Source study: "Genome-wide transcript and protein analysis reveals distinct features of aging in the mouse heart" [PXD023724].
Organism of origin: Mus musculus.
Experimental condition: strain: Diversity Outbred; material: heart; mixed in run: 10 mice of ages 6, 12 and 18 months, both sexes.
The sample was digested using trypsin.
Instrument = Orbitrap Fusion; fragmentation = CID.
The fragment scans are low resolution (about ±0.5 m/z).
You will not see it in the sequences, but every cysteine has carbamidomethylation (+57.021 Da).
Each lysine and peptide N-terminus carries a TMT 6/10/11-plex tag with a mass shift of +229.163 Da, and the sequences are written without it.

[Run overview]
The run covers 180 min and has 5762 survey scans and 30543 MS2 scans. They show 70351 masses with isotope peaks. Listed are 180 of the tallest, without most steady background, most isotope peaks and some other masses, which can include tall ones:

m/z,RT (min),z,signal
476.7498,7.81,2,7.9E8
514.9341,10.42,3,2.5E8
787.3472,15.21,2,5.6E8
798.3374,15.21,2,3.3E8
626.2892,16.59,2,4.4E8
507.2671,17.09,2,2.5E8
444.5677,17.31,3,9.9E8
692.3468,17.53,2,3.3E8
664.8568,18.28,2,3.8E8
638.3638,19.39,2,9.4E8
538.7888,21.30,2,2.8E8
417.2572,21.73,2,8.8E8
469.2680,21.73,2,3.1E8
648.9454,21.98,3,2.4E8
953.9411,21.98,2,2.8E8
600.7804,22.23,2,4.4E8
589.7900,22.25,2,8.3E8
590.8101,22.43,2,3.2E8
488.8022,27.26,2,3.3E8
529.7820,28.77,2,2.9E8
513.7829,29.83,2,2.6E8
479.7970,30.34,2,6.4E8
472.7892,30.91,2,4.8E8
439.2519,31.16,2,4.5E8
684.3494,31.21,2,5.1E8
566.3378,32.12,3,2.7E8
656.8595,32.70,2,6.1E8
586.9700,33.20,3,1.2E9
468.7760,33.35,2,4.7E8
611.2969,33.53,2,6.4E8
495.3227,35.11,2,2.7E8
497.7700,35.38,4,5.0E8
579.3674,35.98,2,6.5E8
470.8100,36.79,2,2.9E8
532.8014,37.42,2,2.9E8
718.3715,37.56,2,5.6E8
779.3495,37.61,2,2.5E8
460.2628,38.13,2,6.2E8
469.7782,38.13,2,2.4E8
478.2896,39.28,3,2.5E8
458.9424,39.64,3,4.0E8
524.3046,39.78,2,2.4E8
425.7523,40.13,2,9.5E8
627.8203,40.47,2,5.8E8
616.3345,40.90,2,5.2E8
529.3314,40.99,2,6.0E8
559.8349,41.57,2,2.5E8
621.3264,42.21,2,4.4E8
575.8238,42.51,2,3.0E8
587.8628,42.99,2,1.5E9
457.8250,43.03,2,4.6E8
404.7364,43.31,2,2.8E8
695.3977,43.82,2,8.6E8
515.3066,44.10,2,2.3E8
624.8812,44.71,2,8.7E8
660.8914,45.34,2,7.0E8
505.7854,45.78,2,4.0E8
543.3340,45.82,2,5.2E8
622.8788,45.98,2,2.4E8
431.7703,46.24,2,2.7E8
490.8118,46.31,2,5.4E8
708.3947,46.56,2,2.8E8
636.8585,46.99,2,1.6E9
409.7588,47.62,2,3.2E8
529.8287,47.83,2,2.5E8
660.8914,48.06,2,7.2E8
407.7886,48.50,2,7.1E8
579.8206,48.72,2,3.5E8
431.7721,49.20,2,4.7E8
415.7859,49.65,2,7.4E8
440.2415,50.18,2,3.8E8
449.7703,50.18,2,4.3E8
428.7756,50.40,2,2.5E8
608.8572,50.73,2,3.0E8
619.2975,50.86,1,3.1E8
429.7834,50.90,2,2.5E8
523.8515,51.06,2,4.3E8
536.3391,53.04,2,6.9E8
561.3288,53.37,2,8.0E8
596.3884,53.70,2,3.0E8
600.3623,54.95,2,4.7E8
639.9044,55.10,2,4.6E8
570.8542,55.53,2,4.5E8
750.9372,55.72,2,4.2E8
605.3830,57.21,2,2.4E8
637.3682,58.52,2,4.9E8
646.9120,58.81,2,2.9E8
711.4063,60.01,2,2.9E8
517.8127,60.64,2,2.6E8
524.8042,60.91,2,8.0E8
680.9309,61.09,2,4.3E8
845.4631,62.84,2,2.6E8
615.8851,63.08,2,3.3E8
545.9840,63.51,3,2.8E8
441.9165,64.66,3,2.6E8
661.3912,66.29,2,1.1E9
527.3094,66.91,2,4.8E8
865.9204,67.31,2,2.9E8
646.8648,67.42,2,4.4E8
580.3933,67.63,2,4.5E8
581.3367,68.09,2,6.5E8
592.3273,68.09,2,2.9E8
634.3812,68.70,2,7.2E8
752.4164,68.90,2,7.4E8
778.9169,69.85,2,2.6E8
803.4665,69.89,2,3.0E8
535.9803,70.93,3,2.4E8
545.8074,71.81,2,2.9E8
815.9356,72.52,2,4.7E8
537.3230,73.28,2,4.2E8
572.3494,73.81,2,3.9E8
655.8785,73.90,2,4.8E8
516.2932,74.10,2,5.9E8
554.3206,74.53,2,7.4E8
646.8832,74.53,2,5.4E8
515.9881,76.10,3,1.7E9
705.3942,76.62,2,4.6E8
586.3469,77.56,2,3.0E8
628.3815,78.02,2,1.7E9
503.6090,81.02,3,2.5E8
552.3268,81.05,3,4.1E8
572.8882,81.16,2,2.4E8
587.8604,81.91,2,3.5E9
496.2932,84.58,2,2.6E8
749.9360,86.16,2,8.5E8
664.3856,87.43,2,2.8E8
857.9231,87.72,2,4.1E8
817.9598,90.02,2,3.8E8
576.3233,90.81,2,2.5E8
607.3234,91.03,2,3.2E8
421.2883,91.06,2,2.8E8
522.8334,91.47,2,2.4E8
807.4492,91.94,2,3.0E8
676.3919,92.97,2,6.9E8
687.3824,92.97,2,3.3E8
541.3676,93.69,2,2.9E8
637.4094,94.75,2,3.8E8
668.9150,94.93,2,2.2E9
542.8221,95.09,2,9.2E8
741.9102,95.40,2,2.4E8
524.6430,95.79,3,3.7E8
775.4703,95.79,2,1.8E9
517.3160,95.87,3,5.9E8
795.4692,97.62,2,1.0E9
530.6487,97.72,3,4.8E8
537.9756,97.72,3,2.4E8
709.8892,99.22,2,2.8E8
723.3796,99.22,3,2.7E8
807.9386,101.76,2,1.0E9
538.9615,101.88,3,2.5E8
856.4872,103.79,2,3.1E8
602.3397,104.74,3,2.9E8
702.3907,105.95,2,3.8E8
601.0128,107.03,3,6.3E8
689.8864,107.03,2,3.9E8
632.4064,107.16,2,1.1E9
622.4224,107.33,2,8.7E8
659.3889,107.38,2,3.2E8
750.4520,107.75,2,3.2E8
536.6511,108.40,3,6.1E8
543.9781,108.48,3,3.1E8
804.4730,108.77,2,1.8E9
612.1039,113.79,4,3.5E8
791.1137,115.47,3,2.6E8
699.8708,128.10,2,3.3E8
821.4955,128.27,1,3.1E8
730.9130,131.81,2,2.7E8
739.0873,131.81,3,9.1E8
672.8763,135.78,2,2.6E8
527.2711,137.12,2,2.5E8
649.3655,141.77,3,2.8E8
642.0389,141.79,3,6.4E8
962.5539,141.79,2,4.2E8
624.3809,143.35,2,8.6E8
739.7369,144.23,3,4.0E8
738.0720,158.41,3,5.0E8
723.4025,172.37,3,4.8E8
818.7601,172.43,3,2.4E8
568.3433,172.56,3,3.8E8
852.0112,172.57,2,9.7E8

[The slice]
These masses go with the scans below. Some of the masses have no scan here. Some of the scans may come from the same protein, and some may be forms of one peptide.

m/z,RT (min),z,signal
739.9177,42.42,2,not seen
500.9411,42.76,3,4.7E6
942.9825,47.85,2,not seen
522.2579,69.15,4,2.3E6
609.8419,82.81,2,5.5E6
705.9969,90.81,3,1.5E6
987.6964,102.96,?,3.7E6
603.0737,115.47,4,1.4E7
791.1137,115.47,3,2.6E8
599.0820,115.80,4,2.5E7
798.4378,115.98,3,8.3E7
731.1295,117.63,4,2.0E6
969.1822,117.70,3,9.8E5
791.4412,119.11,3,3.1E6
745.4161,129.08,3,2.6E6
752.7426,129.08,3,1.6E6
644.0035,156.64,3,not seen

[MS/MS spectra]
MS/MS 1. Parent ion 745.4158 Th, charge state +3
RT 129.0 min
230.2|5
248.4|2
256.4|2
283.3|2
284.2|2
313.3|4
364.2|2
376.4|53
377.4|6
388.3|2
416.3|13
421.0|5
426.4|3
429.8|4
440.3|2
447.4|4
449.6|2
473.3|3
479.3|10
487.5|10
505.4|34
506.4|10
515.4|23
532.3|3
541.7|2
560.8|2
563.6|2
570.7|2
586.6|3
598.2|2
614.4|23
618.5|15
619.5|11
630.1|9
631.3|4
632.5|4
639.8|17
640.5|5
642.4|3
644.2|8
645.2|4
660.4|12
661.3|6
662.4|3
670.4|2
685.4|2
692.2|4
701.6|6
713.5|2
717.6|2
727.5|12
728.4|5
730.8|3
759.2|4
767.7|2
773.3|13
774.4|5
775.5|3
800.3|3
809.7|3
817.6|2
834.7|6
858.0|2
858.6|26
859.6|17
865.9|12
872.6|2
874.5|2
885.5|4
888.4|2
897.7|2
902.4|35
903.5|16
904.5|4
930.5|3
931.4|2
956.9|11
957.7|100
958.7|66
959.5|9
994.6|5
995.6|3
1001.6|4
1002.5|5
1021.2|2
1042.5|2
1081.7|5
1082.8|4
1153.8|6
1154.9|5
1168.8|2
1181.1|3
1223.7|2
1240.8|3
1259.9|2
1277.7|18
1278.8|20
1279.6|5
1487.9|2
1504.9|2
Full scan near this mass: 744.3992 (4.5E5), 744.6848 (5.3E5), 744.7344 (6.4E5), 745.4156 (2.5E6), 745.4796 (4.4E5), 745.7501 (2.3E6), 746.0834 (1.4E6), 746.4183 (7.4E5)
Annotated peaks:
* 376.4 = y1 +K
* 505.4 = y2 +E
* 618.5 = y3 +L
* 994.6 = y6 +CSE
* 1081.7 = y7 +S
* 1277.7 = y9 +PV
* 639.8 = y9^2+
* 858.6 = b6
* 957.7 = b7 +V
* 479.3 = b7^2+
* 1153.8 = b9 +PV
* 1240.8 = b10 +S
* 1487.9 = b12 +CS
* 865.9 = b14^2+ +EL
* 487.5 = y2-H2O
* 727.5 = b5-H2O
* 377.4 = y1 iso1
* 506.4 = y2 iso1
* 728.4 = b5-H2O iso1
* 859.6 = b6 iso1
* 958.7 = b7 iso1
* 995.6 = y6 iso1
* 1082.8 = y7 iso1
* 1154.9 = b9 iso1
Interpretation: LSDVTLVPVSCSELEK
Match confidence: 99%
Source protein: Putative hydrolase DDAH2 (Ddah2, Q99LD8)

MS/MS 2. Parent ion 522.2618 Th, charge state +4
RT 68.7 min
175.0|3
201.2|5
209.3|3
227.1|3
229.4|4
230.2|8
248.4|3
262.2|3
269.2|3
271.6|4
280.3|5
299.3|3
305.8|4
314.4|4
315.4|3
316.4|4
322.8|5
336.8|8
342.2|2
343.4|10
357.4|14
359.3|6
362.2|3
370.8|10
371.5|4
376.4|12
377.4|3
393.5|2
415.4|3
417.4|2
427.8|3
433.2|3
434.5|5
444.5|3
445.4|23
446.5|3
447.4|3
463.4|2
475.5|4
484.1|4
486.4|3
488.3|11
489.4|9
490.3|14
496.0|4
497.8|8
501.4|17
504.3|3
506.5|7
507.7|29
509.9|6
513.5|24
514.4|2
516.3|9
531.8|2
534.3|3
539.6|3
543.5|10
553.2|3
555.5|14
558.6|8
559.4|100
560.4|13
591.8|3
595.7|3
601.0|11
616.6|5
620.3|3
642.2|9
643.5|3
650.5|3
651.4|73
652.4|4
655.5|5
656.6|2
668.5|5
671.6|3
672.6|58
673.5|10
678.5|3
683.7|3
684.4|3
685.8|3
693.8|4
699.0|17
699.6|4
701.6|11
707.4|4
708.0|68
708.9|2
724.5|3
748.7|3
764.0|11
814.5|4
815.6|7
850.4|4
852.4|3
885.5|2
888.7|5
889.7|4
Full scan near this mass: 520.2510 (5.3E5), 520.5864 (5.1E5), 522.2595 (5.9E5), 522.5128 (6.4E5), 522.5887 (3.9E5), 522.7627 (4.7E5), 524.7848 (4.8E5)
Annotated peaks:
* 359.3 = y3 +AIR
* 488.3 = y4 +E
* 601.0 = y11^2+
* 708.0 = y13^2+ +IT
* 445.4 = b2 +SQ
* 672.6 = b4 +NI
* 559.4 = y5 or b3
* 446.5 = b2 iso1
Interpretation: SQNIITDSSSLNAEAIR, carrying a calcium ion in place of two protons (+37.947 Da) at an undetermined site
Match confidence: 90%
Source protein: Spectrin beta chain, non-erythrocytic 1 (Sptbn1, Q62261)

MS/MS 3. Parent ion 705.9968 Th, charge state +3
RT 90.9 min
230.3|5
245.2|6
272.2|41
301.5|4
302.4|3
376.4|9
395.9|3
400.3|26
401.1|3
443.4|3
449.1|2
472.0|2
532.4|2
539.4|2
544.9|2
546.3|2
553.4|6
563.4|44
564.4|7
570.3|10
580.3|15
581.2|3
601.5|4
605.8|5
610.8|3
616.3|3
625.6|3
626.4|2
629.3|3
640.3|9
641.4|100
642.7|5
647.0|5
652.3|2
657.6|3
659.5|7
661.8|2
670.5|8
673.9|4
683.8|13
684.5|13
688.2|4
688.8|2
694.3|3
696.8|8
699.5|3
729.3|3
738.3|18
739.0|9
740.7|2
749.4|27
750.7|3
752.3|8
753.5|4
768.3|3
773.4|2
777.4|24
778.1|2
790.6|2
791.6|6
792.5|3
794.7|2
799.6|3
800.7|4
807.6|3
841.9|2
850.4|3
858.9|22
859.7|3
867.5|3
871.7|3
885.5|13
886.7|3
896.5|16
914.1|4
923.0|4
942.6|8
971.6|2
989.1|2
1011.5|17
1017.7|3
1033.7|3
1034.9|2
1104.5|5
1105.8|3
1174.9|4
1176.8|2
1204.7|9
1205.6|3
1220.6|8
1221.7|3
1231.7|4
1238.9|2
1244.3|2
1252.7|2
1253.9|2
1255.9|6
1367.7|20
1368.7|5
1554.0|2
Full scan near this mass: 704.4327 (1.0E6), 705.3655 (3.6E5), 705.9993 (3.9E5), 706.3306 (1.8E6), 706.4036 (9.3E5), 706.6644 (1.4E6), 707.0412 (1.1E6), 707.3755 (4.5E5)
Annotated peaks:
* 272.2 = y2 +PR
* 400.3 = y3 +Q
* 563.4 = y4 +Y
* 749.4 = y5 +W
* 896.5 = y6 +F
* 1011.5 = y7 +D
* 1231.7 = y9 +GY
* 738.3 = y11^2+ +PM(+15.99)
* 570.3 = b4
* 641.4 = b5 +A
* 885.5 = b7 +PM(+15.99)
* 942.6 = b8 +G
* 1220.6 = b10 +YD
* 610.8 = b10^2+
* 1367.7 = b11 +F
* 777.4 = b12^2+ +W
* 858.9 = b13^2+ +Y
* 923.0 = b14^2+ +Q
* 971.6 = b15^2+ +P
* 546.3 = y4-NH3
* 401.1 = y3 iso1
* 564.4 = y4 iso1
* 886.7 = b7 iso1
* 1221.7 = b10 iso1
* 1368.7 = b11 iso1
Interpretation: PGDAAPM(+15.99)GYDFWYQPR
Match confidence: 50%
Close rivals: PGDAAP(+15.99)MGYDFWYQPR, 50%
These differ only in where the modification sits.
Source protein: Methanethiol oxidase (Selenbp1, P17563)

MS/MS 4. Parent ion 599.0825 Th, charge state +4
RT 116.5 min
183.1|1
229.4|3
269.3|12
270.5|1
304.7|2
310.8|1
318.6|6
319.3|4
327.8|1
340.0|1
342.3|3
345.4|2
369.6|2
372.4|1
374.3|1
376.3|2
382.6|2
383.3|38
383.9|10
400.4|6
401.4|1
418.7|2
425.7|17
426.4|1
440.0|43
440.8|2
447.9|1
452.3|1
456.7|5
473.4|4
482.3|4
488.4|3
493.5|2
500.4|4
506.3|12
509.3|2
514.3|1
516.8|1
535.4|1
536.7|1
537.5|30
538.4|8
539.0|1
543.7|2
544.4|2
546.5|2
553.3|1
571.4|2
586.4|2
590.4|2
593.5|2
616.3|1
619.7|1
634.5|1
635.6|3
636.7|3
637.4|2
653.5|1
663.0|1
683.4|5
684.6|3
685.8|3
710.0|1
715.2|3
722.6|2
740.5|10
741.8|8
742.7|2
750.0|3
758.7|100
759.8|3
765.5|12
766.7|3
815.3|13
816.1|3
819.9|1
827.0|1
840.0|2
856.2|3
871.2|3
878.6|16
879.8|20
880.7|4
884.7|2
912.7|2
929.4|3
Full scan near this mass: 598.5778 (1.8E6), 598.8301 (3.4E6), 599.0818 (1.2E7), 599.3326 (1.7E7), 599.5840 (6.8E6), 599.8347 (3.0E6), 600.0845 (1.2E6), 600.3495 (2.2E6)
Annotated peaks: no assignments
Interpretation: unknown

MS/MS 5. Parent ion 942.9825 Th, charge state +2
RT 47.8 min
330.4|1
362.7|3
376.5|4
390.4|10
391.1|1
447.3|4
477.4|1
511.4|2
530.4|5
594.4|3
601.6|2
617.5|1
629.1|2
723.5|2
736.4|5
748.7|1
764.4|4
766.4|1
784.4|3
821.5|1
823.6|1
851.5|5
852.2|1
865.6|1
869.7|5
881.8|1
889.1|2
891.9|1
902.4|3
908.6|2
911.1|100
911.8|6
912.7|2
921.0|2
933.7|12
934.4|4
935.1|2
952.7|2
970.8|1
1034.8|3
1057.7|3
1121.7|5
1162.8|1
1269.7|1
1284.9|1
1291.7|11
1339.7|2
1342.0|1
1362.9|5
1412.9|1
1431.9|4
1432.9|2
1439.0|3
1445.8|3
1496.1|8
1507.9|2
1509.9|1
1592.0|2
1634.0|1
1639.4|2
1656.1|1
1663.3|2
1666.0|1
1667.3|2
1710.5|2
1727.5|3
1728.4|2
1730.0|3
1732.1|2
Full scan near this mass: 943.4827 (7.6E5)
Annotated peaks:
* 376.5 = y1 +K
* 594.4 = y3 +AM(+15.99)
* 723.5 = y4 +E
* 933.7 = y6 +PL
* 1034.8 = y7 +T
* 1121.7 = y8 +S
* 1439.0 = y11 +PGY
* 1496.1 = y12 +G
* 390.4 = b1 +C
* 447.3 = b2 +G
* 764.4 = b5 +PGY
* 851.5 = b6 +S
* 952.7 = b7 +T
* 1291.7 = b10 +PLE
* 1362.9 = b11 +A
* 736.4 = a5
Interpretation: CGPGYSTPLEAM(+15.99)K
Match confidence: 99%
Source protein: Methanethiol oxidase (Selenbp1, P17563)

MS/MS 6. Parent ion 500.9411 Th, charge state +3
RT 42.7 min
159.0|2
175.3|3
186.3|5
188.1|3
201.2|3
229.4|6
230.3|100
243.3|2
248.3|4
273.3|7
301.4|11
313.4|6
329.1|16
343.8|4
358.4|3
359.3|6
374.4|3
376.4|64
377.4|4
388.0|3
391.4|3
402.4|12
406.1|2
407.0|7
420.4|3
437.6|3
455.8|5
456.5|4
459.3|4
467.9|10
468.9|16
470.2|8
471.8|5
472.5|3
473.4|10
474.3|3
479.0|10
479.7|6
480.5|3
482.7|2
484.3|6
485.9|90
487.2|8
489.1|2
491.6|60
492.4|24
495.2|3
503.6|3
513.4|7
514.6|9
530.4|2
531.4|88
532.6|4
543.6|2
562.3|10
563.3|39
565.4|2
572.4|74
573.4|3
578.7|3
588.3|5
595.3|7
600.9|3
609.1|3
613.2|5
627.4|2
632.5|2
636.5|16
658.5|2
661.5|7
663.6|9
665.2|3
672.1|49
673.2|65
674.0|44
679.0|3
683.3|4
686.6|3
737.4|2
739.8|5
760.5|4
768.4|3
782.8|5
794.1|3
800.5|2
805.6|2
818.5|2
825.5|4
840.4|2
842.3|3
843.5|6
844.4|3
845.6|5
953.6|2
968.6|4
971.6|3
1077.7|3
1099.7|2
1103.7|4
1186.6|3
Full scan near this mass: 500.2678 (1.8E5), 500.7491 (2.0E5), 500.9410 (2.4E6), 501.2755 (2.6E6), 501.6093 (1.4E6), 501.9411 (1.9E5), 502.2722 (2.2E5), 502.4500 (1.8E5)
Annotated peaks: no assignments
Interpretation: no confident match

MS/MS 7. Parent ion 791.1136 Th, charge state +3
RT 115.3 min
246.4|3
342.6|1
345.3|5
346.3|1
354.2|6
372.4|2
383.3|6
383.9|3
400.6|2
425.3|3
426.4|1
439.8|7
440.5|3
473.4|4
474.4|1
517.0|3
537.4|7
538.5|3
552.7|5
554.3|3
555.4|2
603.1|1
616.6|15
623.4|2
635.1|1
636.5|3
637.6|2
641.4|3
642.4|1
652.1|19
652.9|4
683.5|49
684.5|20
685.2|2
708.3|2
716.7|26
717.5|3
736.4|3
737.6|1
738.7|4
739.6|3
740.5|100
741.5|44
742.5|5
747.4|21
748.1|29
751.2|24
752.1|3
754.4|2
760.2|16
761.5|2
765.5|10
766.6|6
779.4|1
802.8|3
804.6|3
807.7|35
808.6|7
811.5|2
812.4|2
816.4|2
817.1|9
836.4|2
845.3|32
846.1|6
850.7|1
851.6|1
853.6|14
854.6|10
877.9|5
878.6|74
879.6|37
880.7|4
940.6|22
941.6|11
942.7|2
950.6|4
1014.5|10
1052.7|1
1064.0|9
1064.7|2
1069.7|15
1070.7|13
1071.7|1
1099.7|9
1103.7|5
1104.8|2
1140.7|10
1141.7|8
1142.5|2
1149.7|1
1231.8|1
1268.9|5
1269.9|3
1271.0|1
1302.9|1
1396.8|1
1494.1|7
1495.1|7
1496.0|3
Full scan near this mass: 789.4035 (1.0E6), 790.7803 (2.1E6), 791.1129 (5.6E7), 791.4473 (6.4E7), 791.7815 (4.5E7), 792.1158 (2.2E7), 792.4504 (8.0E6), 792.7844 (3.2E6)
Annotated peaks:
* 246.4 = y2 +AR
* 345.3 = y3 +V
* 473.4 = y4 +Q
* 683.5 = y6 +PL
* 740.5 = y7 +G
* 853.6 = y8 +L
* 940.6 = y9 +S
* 1069.7 = y10 +E
* 1140.7 = y11 +A
* 1268.9 = y12 +Q
* 1396.8 = y14 +GA
* 747.4 = y15^2+ +P
* 537.4 = b3 +GIH
* 636.5 = b4 +V
* 765.5 = b5 +E
* 878.6 = b6 +I
* 439.8 = b6^2+
* 517.0 = b8^2+ +PG
* 1103.7 = b9 +A
* 1231.8 = b10 +Q
* 616.6 = b10^2+
* 652.1 = b11^2+ +A
* 716.7 = b12^2+ +E
* 760.2 = b13^2+ +S
* 845.3 = b15^2+ +LG
* 1014.5 = b18^2+ +PLQ
* 1064.0 = b19^2+ +V
* 751.2 = b13-H2O^2+
* 807.7 = b14-H2O^2+
* 474.4 = y4 iso1
* 538.5 = b3 iso1
* 684.5 = y6 iso1
* 741.5 = y7 iso1
* 766.6 = b5 iso1
* 879.6 = b6 iso1
* 941.6 = y9 iso1
* 1104.8 = b9 iso1
* 1141.7 = y11 iso1
* 1269.9 = y12 iso1
Interpretation: GIHVEIPGAQAESLGPLQVAR
Match confidence: 99%
Source protein: Electron transfer flavoprotein subunit beta (Etfb, Q9DCW4)

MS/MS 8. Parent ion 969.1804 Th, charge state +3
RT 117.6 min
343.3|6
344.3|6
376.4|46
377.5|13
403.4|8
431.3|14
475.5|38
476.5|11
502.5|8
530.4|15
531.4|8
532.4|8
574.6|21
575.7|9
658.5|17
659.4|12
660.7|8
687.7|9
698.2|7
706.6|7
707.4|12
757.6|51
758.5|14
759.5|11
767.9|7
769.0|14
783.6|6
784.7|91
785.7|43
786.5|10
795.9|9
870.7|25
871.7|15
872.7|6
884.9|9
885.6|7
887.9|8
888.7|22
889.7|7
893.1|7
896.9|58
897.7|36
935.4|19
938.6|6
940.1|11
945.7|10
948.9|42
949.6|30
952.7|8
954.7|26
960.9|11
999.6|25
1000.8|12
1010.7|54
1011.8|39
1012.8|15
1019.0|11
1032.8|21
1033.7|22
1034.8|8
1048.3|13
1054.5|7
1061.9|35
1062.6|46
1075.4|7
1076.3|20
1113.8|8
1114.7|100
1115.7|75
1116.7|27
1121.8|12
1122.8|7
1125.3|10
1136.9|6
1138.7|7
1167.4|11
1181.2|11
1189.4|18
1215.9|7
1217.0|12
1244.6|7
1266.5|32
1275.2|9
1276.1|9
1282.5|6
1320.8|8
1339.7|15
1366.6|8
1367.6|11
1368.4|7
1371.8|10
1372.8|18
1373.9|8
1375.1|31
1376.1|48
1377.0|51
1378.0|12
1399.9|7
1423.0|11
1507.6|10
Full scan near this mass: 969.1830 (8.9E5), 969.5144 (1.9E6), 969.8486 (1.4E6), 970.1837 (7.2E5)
Annotated peaks:
* 376.4 = y1 +K
* 475.5 = y2 +V
* 574.6 = y3 +V
* 687.7 = y4 +L
* 784.7 = y5 +P
* 1032.8 = y7 +PE(+21.98)
* 1320.8 = y9 +CQ
* 767.9 = y11^2+ +LT
* 896.9 = y13^2+ +QE
* 1075.4 = y16^2+ +LED
* 344.3 = b2 +GG
* 431.3 = b3 +S
* 530.4 = b4 +V
* 658.5 = b5 +Q
* 757.6 = b6 +V
* 870.7 = b7 +L
* 999.6 = b8 +E
* 1114.7 = b9 +D
* 1371.8 = b11 +QE
* 1061.9 = b17^2+
* 403.4 = a3
* 377.5 = y1 iso1
* 476.5 = y2 iso1
* 575.7 = y3 iso1
* 758.5 = b6 iso1
* 785.7 = y5 iso1
* 871.7 = b7 iso1
* 1000.8 = b8 iso1
* 1115.7 = b9 iso1
Interpretation: GGSVQVLEDQELTCQPEPLVVK with a sodium ion in place of a proton (+21.982 Da) (unlocalised)
Match confidence: 90%
Source protein: Methanethiol oxidase (Selenbp1, P17563) (or a close relative)

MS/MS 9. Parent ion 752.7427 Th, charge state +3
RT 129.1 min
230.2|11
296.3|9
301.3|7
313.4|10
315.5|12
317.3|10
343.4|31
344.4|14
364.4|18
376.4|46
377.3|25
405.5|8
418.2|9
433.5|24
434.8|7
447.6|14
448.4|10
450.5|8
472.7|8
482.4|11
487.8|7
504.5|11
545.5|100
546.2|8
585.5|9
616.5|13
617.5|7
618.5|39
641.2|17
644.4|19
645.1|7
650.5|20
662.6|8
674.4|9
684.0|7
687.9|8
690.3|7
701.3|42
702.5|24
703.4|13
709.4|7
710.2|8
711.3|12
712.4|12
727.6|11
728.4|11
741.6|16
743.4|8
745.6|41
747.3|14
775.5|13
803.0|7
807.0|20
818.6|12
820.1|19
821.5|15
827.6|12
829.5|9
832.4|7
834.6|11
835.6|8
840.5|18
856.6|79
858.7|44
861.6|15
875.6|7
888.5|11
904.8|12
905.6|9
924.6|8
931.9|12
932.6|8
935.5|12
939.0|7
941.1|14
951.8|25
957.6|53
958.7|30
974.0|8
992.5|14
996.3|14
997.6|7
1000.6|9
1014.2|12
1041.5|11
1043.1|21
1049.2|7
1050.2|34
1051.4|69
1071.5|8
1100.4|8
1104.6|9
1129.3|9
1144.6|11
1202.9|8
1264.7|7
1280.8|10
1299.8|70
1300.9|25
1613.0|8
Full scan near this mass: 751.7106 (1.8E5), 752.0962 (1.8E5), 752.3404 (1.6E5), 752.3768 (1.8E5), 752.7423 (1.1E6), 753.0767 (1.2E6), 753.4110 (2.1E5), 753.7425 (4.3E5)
Annotated peaks: no assignments
Interpretation: unassigned

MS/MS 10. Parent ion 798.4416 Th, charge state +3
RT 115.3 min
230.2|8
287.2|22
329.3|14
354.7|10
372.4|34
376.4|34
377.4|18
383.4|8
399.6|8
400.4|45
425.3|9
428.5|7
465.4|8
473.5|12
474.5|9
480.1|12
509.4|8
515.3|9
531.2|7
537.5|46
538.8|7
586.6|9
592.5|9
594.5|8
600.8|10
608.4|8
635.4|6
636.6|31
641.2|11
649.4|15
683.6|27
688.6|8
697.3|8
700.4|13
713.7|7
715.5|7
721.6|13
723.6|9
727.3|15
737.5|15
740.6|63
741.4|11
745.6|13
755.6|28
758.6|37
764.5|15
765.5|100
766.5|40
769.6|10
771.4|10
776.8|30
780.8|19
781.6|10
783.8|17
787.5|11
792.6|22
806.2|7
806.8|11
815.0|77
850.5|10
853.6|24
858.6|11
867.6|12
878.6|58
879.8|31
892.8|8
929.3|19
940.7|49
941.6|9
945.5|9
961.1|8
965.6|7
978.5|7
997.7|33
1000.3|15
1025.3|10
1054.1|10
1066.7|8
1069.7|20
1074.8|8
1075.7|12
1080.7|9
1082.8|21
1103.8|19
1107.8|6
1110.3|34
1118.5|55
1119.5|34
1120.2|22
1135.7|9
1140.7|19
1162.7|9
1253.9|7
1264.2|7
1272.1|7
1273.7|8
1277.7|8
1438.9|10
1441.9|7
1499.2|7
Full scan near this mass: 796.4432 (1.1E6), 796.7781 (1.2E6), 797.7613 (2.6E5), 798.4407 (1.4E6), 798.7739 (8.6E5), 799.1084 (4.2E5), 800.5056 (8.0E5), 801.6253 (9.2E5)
Annotated peaks: no assignments
Interpretation: unassigned

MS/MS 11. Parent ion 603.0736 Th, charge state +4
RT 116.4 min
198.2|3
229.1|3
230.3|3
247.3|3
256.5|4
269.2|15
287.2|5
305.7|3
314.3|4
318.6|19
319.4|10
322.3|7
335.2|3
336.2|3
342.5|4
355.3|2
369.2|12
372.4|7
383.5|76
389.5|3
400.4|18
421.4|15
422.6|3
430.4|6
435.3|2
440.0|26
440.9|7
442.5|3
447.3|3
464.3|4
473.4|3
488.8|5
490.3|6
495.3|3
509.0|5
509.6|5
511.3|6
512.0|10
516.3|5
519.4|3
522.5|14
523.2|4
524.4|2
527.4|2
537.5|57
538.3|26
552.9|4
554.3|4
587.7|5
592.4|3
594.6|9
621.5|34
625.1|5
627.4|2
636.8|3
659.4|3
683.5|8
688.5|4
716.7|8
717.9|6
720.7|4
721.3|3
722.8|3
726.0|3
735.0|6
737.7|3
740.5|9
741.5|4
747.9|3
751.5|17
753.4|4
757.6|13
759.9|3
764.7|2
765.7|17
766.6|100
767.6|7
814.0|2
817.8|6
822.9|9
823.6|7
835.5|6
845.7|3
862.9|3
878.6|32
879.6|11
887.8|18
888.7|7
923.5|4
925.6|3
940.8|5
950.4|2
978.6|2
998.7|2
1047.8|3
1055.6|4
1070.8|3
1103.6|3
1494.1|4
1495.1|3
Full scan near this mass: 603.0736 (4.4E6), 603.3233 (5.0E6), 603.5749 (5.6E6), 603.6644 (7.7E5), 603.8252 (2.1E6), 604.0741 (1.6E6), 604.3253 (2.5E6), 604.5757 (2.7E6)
Annotated peaks: no assignments
Interpretation: none found

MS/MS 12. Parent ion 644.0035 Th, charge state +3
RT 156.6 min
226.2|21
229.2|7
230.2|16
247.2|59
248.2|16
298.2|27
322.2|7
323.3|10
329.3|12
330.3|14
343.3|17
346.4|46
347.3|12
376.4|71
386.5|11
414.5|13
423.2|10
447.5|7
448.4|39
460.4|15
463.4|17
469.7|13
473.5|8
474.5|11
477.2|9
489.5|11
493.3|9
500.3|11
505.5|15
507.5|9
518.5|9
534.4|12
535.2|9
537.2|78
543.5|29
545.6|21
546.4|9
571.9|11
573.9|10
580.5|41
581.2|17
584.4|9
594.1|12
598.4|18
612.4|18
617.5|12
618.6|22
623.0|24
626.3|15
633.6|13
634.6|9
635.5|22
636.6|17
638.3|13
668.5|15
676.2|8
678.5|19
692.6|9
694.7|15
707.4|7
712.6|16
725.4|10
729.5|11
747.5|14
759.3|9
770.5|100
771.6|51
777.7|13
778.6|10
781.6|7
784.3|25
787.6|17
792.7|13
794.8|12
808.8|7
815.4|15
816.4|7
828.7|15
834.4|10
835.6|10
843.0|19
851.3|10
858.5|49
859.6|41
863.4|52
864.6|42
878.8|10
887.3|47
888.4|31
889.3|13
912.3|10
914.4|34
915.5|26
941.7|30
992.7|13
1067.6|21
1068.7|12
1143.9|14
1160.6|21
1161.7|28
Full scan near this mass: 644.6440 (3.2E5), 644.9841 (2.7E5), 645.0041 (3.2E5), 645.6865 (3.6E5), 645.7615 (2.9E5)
Annotated peaks:
* 376.4 = y1 +K
* 507.5 = y2 +M
* 787.6 = y4 +EE(+21.98)
* 537.2 = y6^2+ +VW
* 694.7 = y9^2+ +ISD
* 343.3 = b1 +L
* 414.5 = b2 +A
* 543.5 = b3 +E
* 858.5 = b6 +ISD
* 1143.9 = b8 +VW
* 712.6 = b10^2+ +EE(+21.98)
* 386.5 = a2
Interpretation: LAEISDVWEEMK with a sodium ion in place of a proton (+21.982 Da) (unlocalised)
Match confidence: 90%
Source protein: Spectrin beta chain, non-erythrocytic 1 (Sptbn1, Q62261)

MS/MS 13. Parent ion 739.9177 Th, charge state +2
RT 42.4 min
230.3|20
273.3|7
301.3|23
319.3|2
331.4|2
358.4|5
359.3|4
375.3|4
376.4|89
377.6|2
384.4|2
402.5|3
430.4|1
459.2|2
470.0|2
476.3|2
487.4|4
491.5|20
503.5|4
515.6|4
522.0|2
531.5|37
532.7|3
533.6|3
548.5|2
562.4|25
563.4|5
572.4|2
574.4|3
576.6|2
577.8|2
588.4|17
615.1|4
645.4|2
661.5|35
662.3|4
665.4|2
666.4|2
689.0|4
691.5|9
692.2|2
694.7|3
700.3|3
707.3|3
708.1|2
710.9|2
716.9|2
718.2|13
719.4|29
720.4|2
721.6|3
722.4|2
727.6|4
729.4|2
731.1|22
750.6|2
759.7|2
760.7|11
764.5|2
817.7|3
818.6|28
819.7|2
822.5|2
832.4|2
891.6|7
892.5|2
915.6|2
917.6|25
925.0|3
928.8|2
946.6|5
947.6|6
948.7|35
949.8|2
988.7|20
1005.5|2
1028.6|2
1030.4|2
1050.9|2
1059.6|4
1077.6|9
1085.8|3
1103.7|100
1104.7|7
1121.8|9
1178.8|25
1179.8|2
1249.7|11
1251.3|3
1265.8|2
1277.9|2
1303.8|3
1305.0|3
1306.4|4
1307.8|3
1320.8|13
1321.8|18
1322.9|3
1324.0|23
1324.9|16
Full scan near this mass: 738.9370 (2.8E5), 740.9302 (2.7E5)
Annotated peaks:
* 376.4 = y1 +K
* 491.5 = y2 +D
* 562.4 = y3 +A
* 661.5 = y4 +V
* 760.7 = y5 +V
* 891.6 = y6 +M
* 948.7 = y7 +G
* 1077.6 = y8 +E
* 1178.8 = y9 +T
* 301.3 = b1 +A
* 402.5 = b2 +T
* 531.5 = b3 +E
* 588.4 = b4 +G
* 719.4 = b5 +M
* 818.6 = b6 +V
* 917.6 = b7 +V
* 988.7 = b8 +A
* 1103.7 = b9 +D
* 358.4 = y1-H2O
* 1059.6 = y8-H2O
* 1085.8 = b9-H2O
* 273.3 = a1
* 503.5 = a3
* 691.5 = a5
* 731.1 = p-H2O^2+
* 563.4 = y3 iso1
* 662.3 = y4 iso1
* 720.4 = b5 iso1
* 819.7 = b6 iso1
* 892.5 = y6 iso1
* 949.8 = y7 iso1
* 1104.7 = b9 iso1
* 1179.8 = y9 iso1
Interpretation: ATEGMVVADK
Match confidence: 99%
Source protein: Proteasome subunit beta type-7 (Psmb7, P70195)

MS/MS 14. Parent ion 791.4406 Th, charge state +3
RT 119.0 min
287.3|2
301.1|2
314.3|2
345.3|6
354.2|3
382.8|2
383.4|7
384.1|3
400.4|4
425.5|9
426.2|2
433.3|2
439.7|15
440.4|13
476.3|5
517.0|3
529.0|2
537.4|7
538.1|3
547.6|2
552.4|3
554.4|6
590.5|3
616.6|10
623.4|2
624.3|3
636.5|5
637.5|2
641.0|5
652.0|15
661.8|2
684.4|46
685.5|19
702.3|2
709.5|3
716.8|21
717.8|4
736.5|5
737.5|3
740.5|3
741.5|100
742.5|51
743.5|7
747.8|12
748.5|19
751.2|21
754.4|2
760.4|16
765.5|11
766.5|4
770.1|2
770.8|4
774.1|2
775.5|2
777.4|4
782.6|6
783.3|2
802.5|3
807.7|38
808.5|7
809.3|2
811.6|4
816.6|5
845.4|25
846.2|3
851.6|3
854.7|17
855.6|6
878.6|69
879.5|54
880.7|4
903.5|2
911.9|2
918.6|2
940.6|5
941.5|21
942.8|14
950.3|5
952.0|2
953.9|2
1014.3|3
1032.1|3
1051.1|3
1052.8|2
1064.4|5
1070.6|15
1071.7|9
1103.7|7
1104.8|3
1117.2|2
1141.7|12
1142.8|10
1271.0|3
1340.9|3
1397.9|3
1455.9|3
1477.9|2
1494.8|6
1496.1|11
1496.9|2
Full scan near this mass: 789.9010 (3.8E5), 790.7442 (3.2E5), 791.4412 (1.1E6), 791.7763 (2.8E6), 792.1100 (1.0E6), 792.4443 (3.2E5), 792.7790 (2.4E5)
Against scan 7, the neutral mass is about 0.98 Da heavier. The peaks in common include that scan's b6^2+, b9, b10^2+, b11^2+, b12^2+, b15^2+, y3 and y15^2+.
Annotated peaks:
* 345.3 = y3 +VAR
* 684.4 = y6 +PLQ(+0.98)
* 741.5 = y7 +G
* 854.7 = y8 +L
* 941.5 = y9 +S
* 1070.6 = y10 +E
* 1141.7 = y11 +A
* 1340.9 = y13 +AQ
* 1397.9 = y14 +G
* 1494.8 = y15 +P
* 747.8 = y15^2+
* 287.3 = b1 +G
* 400.4 = b2 +I
* 537.4 = b3 +H
* 636.5 = b4 +V
* 765.5 = b5 +E
* 878.6 = b6 +I
* 439.7 = b6^2+
* 1103.7 = b9 +PGA
* 552.4 = b9^2+
* 616.6 = b10^2+ +Q
* 652.0 = b11^2+ +A
* 716.8 = b12^2+ +E
* 816.6 = b14^2+ +SL
* 845.4 = b15^2+ +G
* 751.2 = b13-H2O^2+
* 807.7 = b14-H2O^2+
* 637.5 = b4 iso1
* 685.5 = y6 iso1
* 742.5 = y7 iso1
* 766.5 = b5 iso1
* 855.6 = y8 iso1
* 1071.7 = y10 iso1
* 1104.8 = b9 iso1
* 1142.8 = y11 iso1
Interpretation: GIHVEIPGAQAESLGPLQ(+0.98)VAR
Match confidence: 95%
Source protein: Electron transfer flavoprotein subunit beta (Etfb, Q9DCW4)

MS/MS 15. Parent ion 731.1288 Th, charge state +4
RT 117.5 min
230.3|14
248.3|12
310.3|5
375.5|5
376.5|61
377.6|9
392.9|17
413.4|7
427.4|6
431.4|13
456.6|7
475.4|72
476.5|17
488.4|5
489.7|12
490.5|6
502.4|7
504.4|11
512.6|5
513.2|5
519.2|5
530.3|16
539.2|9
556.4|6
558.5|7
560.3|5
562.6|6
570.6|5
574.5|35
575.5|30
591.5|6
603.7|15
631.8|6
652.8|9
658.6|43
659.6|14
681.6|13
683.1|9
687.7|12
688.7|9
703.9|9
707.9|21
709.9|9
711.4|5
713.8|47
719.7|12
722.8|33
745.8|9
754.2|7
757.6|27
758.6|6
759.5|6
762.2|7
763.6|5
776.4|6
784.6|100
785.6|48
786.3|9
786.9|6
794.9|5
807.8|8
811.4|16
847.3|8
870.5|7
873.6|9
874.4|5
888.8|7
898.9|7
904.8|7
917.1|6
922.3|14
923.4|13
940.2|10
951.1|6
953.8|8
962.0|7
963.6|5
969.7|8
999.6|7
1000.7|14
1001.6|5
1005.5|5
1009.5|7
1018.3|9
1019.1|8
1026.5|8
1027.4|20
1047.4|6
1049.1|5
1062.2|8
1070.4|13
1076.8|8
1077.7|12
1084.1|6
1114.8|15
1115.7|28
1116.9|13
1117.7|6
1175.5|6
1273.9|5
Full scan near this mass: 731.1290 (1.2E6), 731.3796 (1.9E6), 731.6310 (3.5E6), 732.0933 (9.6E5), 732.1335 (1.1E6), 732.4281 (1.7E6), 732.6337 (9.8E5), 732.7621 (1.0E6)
Against scan 8, this peptide measures about 15.97 Da heavier. The peaks in common include that scan's b5, b6, b9, y1, y2, y3, y4 and y5. Moved by the same mass, divided by the ion's charge: that scan's y13^2+ to 904.8.
Annotated peaks:
* 376.5 = y1 +K
* 475.4 = y2 +V
* 574.5 = y3 +V
* 687.7 = y4 +L
* 784.6 = y5 +P
* 392.9 = y5^2+
* 719.7 = y10^2+
* 904.8 = y13^2+ +QEL
* 962.0 = y14^2+ +D
* 1026.5 = y15^2+ +E
* 431.4 = b3 +GGS
* 530.3 = b4 +V
* 658.6 = b5 +Q
* 757.6 = b6 +V
* 1114.8 = b9 +LED
* 873.6 = b14^2+
* 1273.9 = b21^2+
* 413.4 = b3-H2O
* 377.6 = y1 iso1
* 476.5 = y2 iso1
* 659.6 = b5 iso1
* 758.6 = b6 iso1
* 785.6 = y5 iso1
Interpretation: GGSVQVLEDQELTCQPEPLVVK with a calcium ion in place of two protons (+37.947 Da); the site is not settled
Match confidence: 90%
Source protein: Methanethiol oxidase (Selenbp1, P17563) (or a close relative)

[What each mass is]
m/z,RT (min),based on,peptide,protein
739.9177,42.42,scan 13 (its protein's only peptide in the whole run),ATEGMVVADK,Psmb7 (rests on one peptide)
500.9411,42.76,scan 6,unknown,-
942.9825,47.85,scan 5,CGPGYSTPLEAM(+15.99)K,Selenbp1
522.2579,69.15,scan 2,SQNIITDSSSLNAEAIR with a calcium ion in place of two protons (+37.947 Da); the site is not settled,Sptbn1
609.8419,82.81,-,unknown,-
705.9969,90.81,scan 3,PGDAAPM(+15.99)GYDFWYQPR (site uncertain),Selenbp1
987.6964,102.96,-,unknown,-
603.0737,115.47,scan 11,unknown,-
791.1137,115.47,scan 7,GIHVEIPGAQAESLGPLQVAR,Etfb
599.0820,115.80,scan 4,unknown,-
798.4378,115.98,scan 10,unknown,-
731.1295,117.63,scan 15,"GGSVQVLEDQELTCQPEPLVVK and a calcium ion in place of two protons (+37.947 Da), position not fixed by the fragments",Selenbp1 (or a close relative)
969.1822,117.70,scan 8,GGSVQVLEDQELTCQPEPLVVK with a sodium ion in place of a proton (+21.982 Da) (unlocalised),Selenbp1 (or a close relative)
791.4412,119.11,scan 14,GIHVEIPGAQAESLGPLQ(+0.98)VAR,Etfb
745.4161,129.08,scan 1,LSDVTLVPVSCSELEK,Ddah2
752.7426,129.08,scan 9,unknown,-
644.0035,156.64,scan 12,"LAEISDVWEEMK and a sodium ion in place of a proton (+21.982 Da), position not fixed by the fragments",Sptbn1

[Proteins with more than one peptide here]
- Scans 2 and 12: 2 peptides of Spectrin beta chain, non-erythrocytic 1 (Sptbn1, Q62261). These scans cover residues 1037-1048 and 1548-1564 of its 2363 residues.
- Scans 3, 5, 8 and 15: 3 peptides of Methanethiol oxidase (Selenbp1, P17563). These scans cover residues 8-20, 180-195 and 358-379 of its 472 residues. 1 of the peptides could also come from a close relative.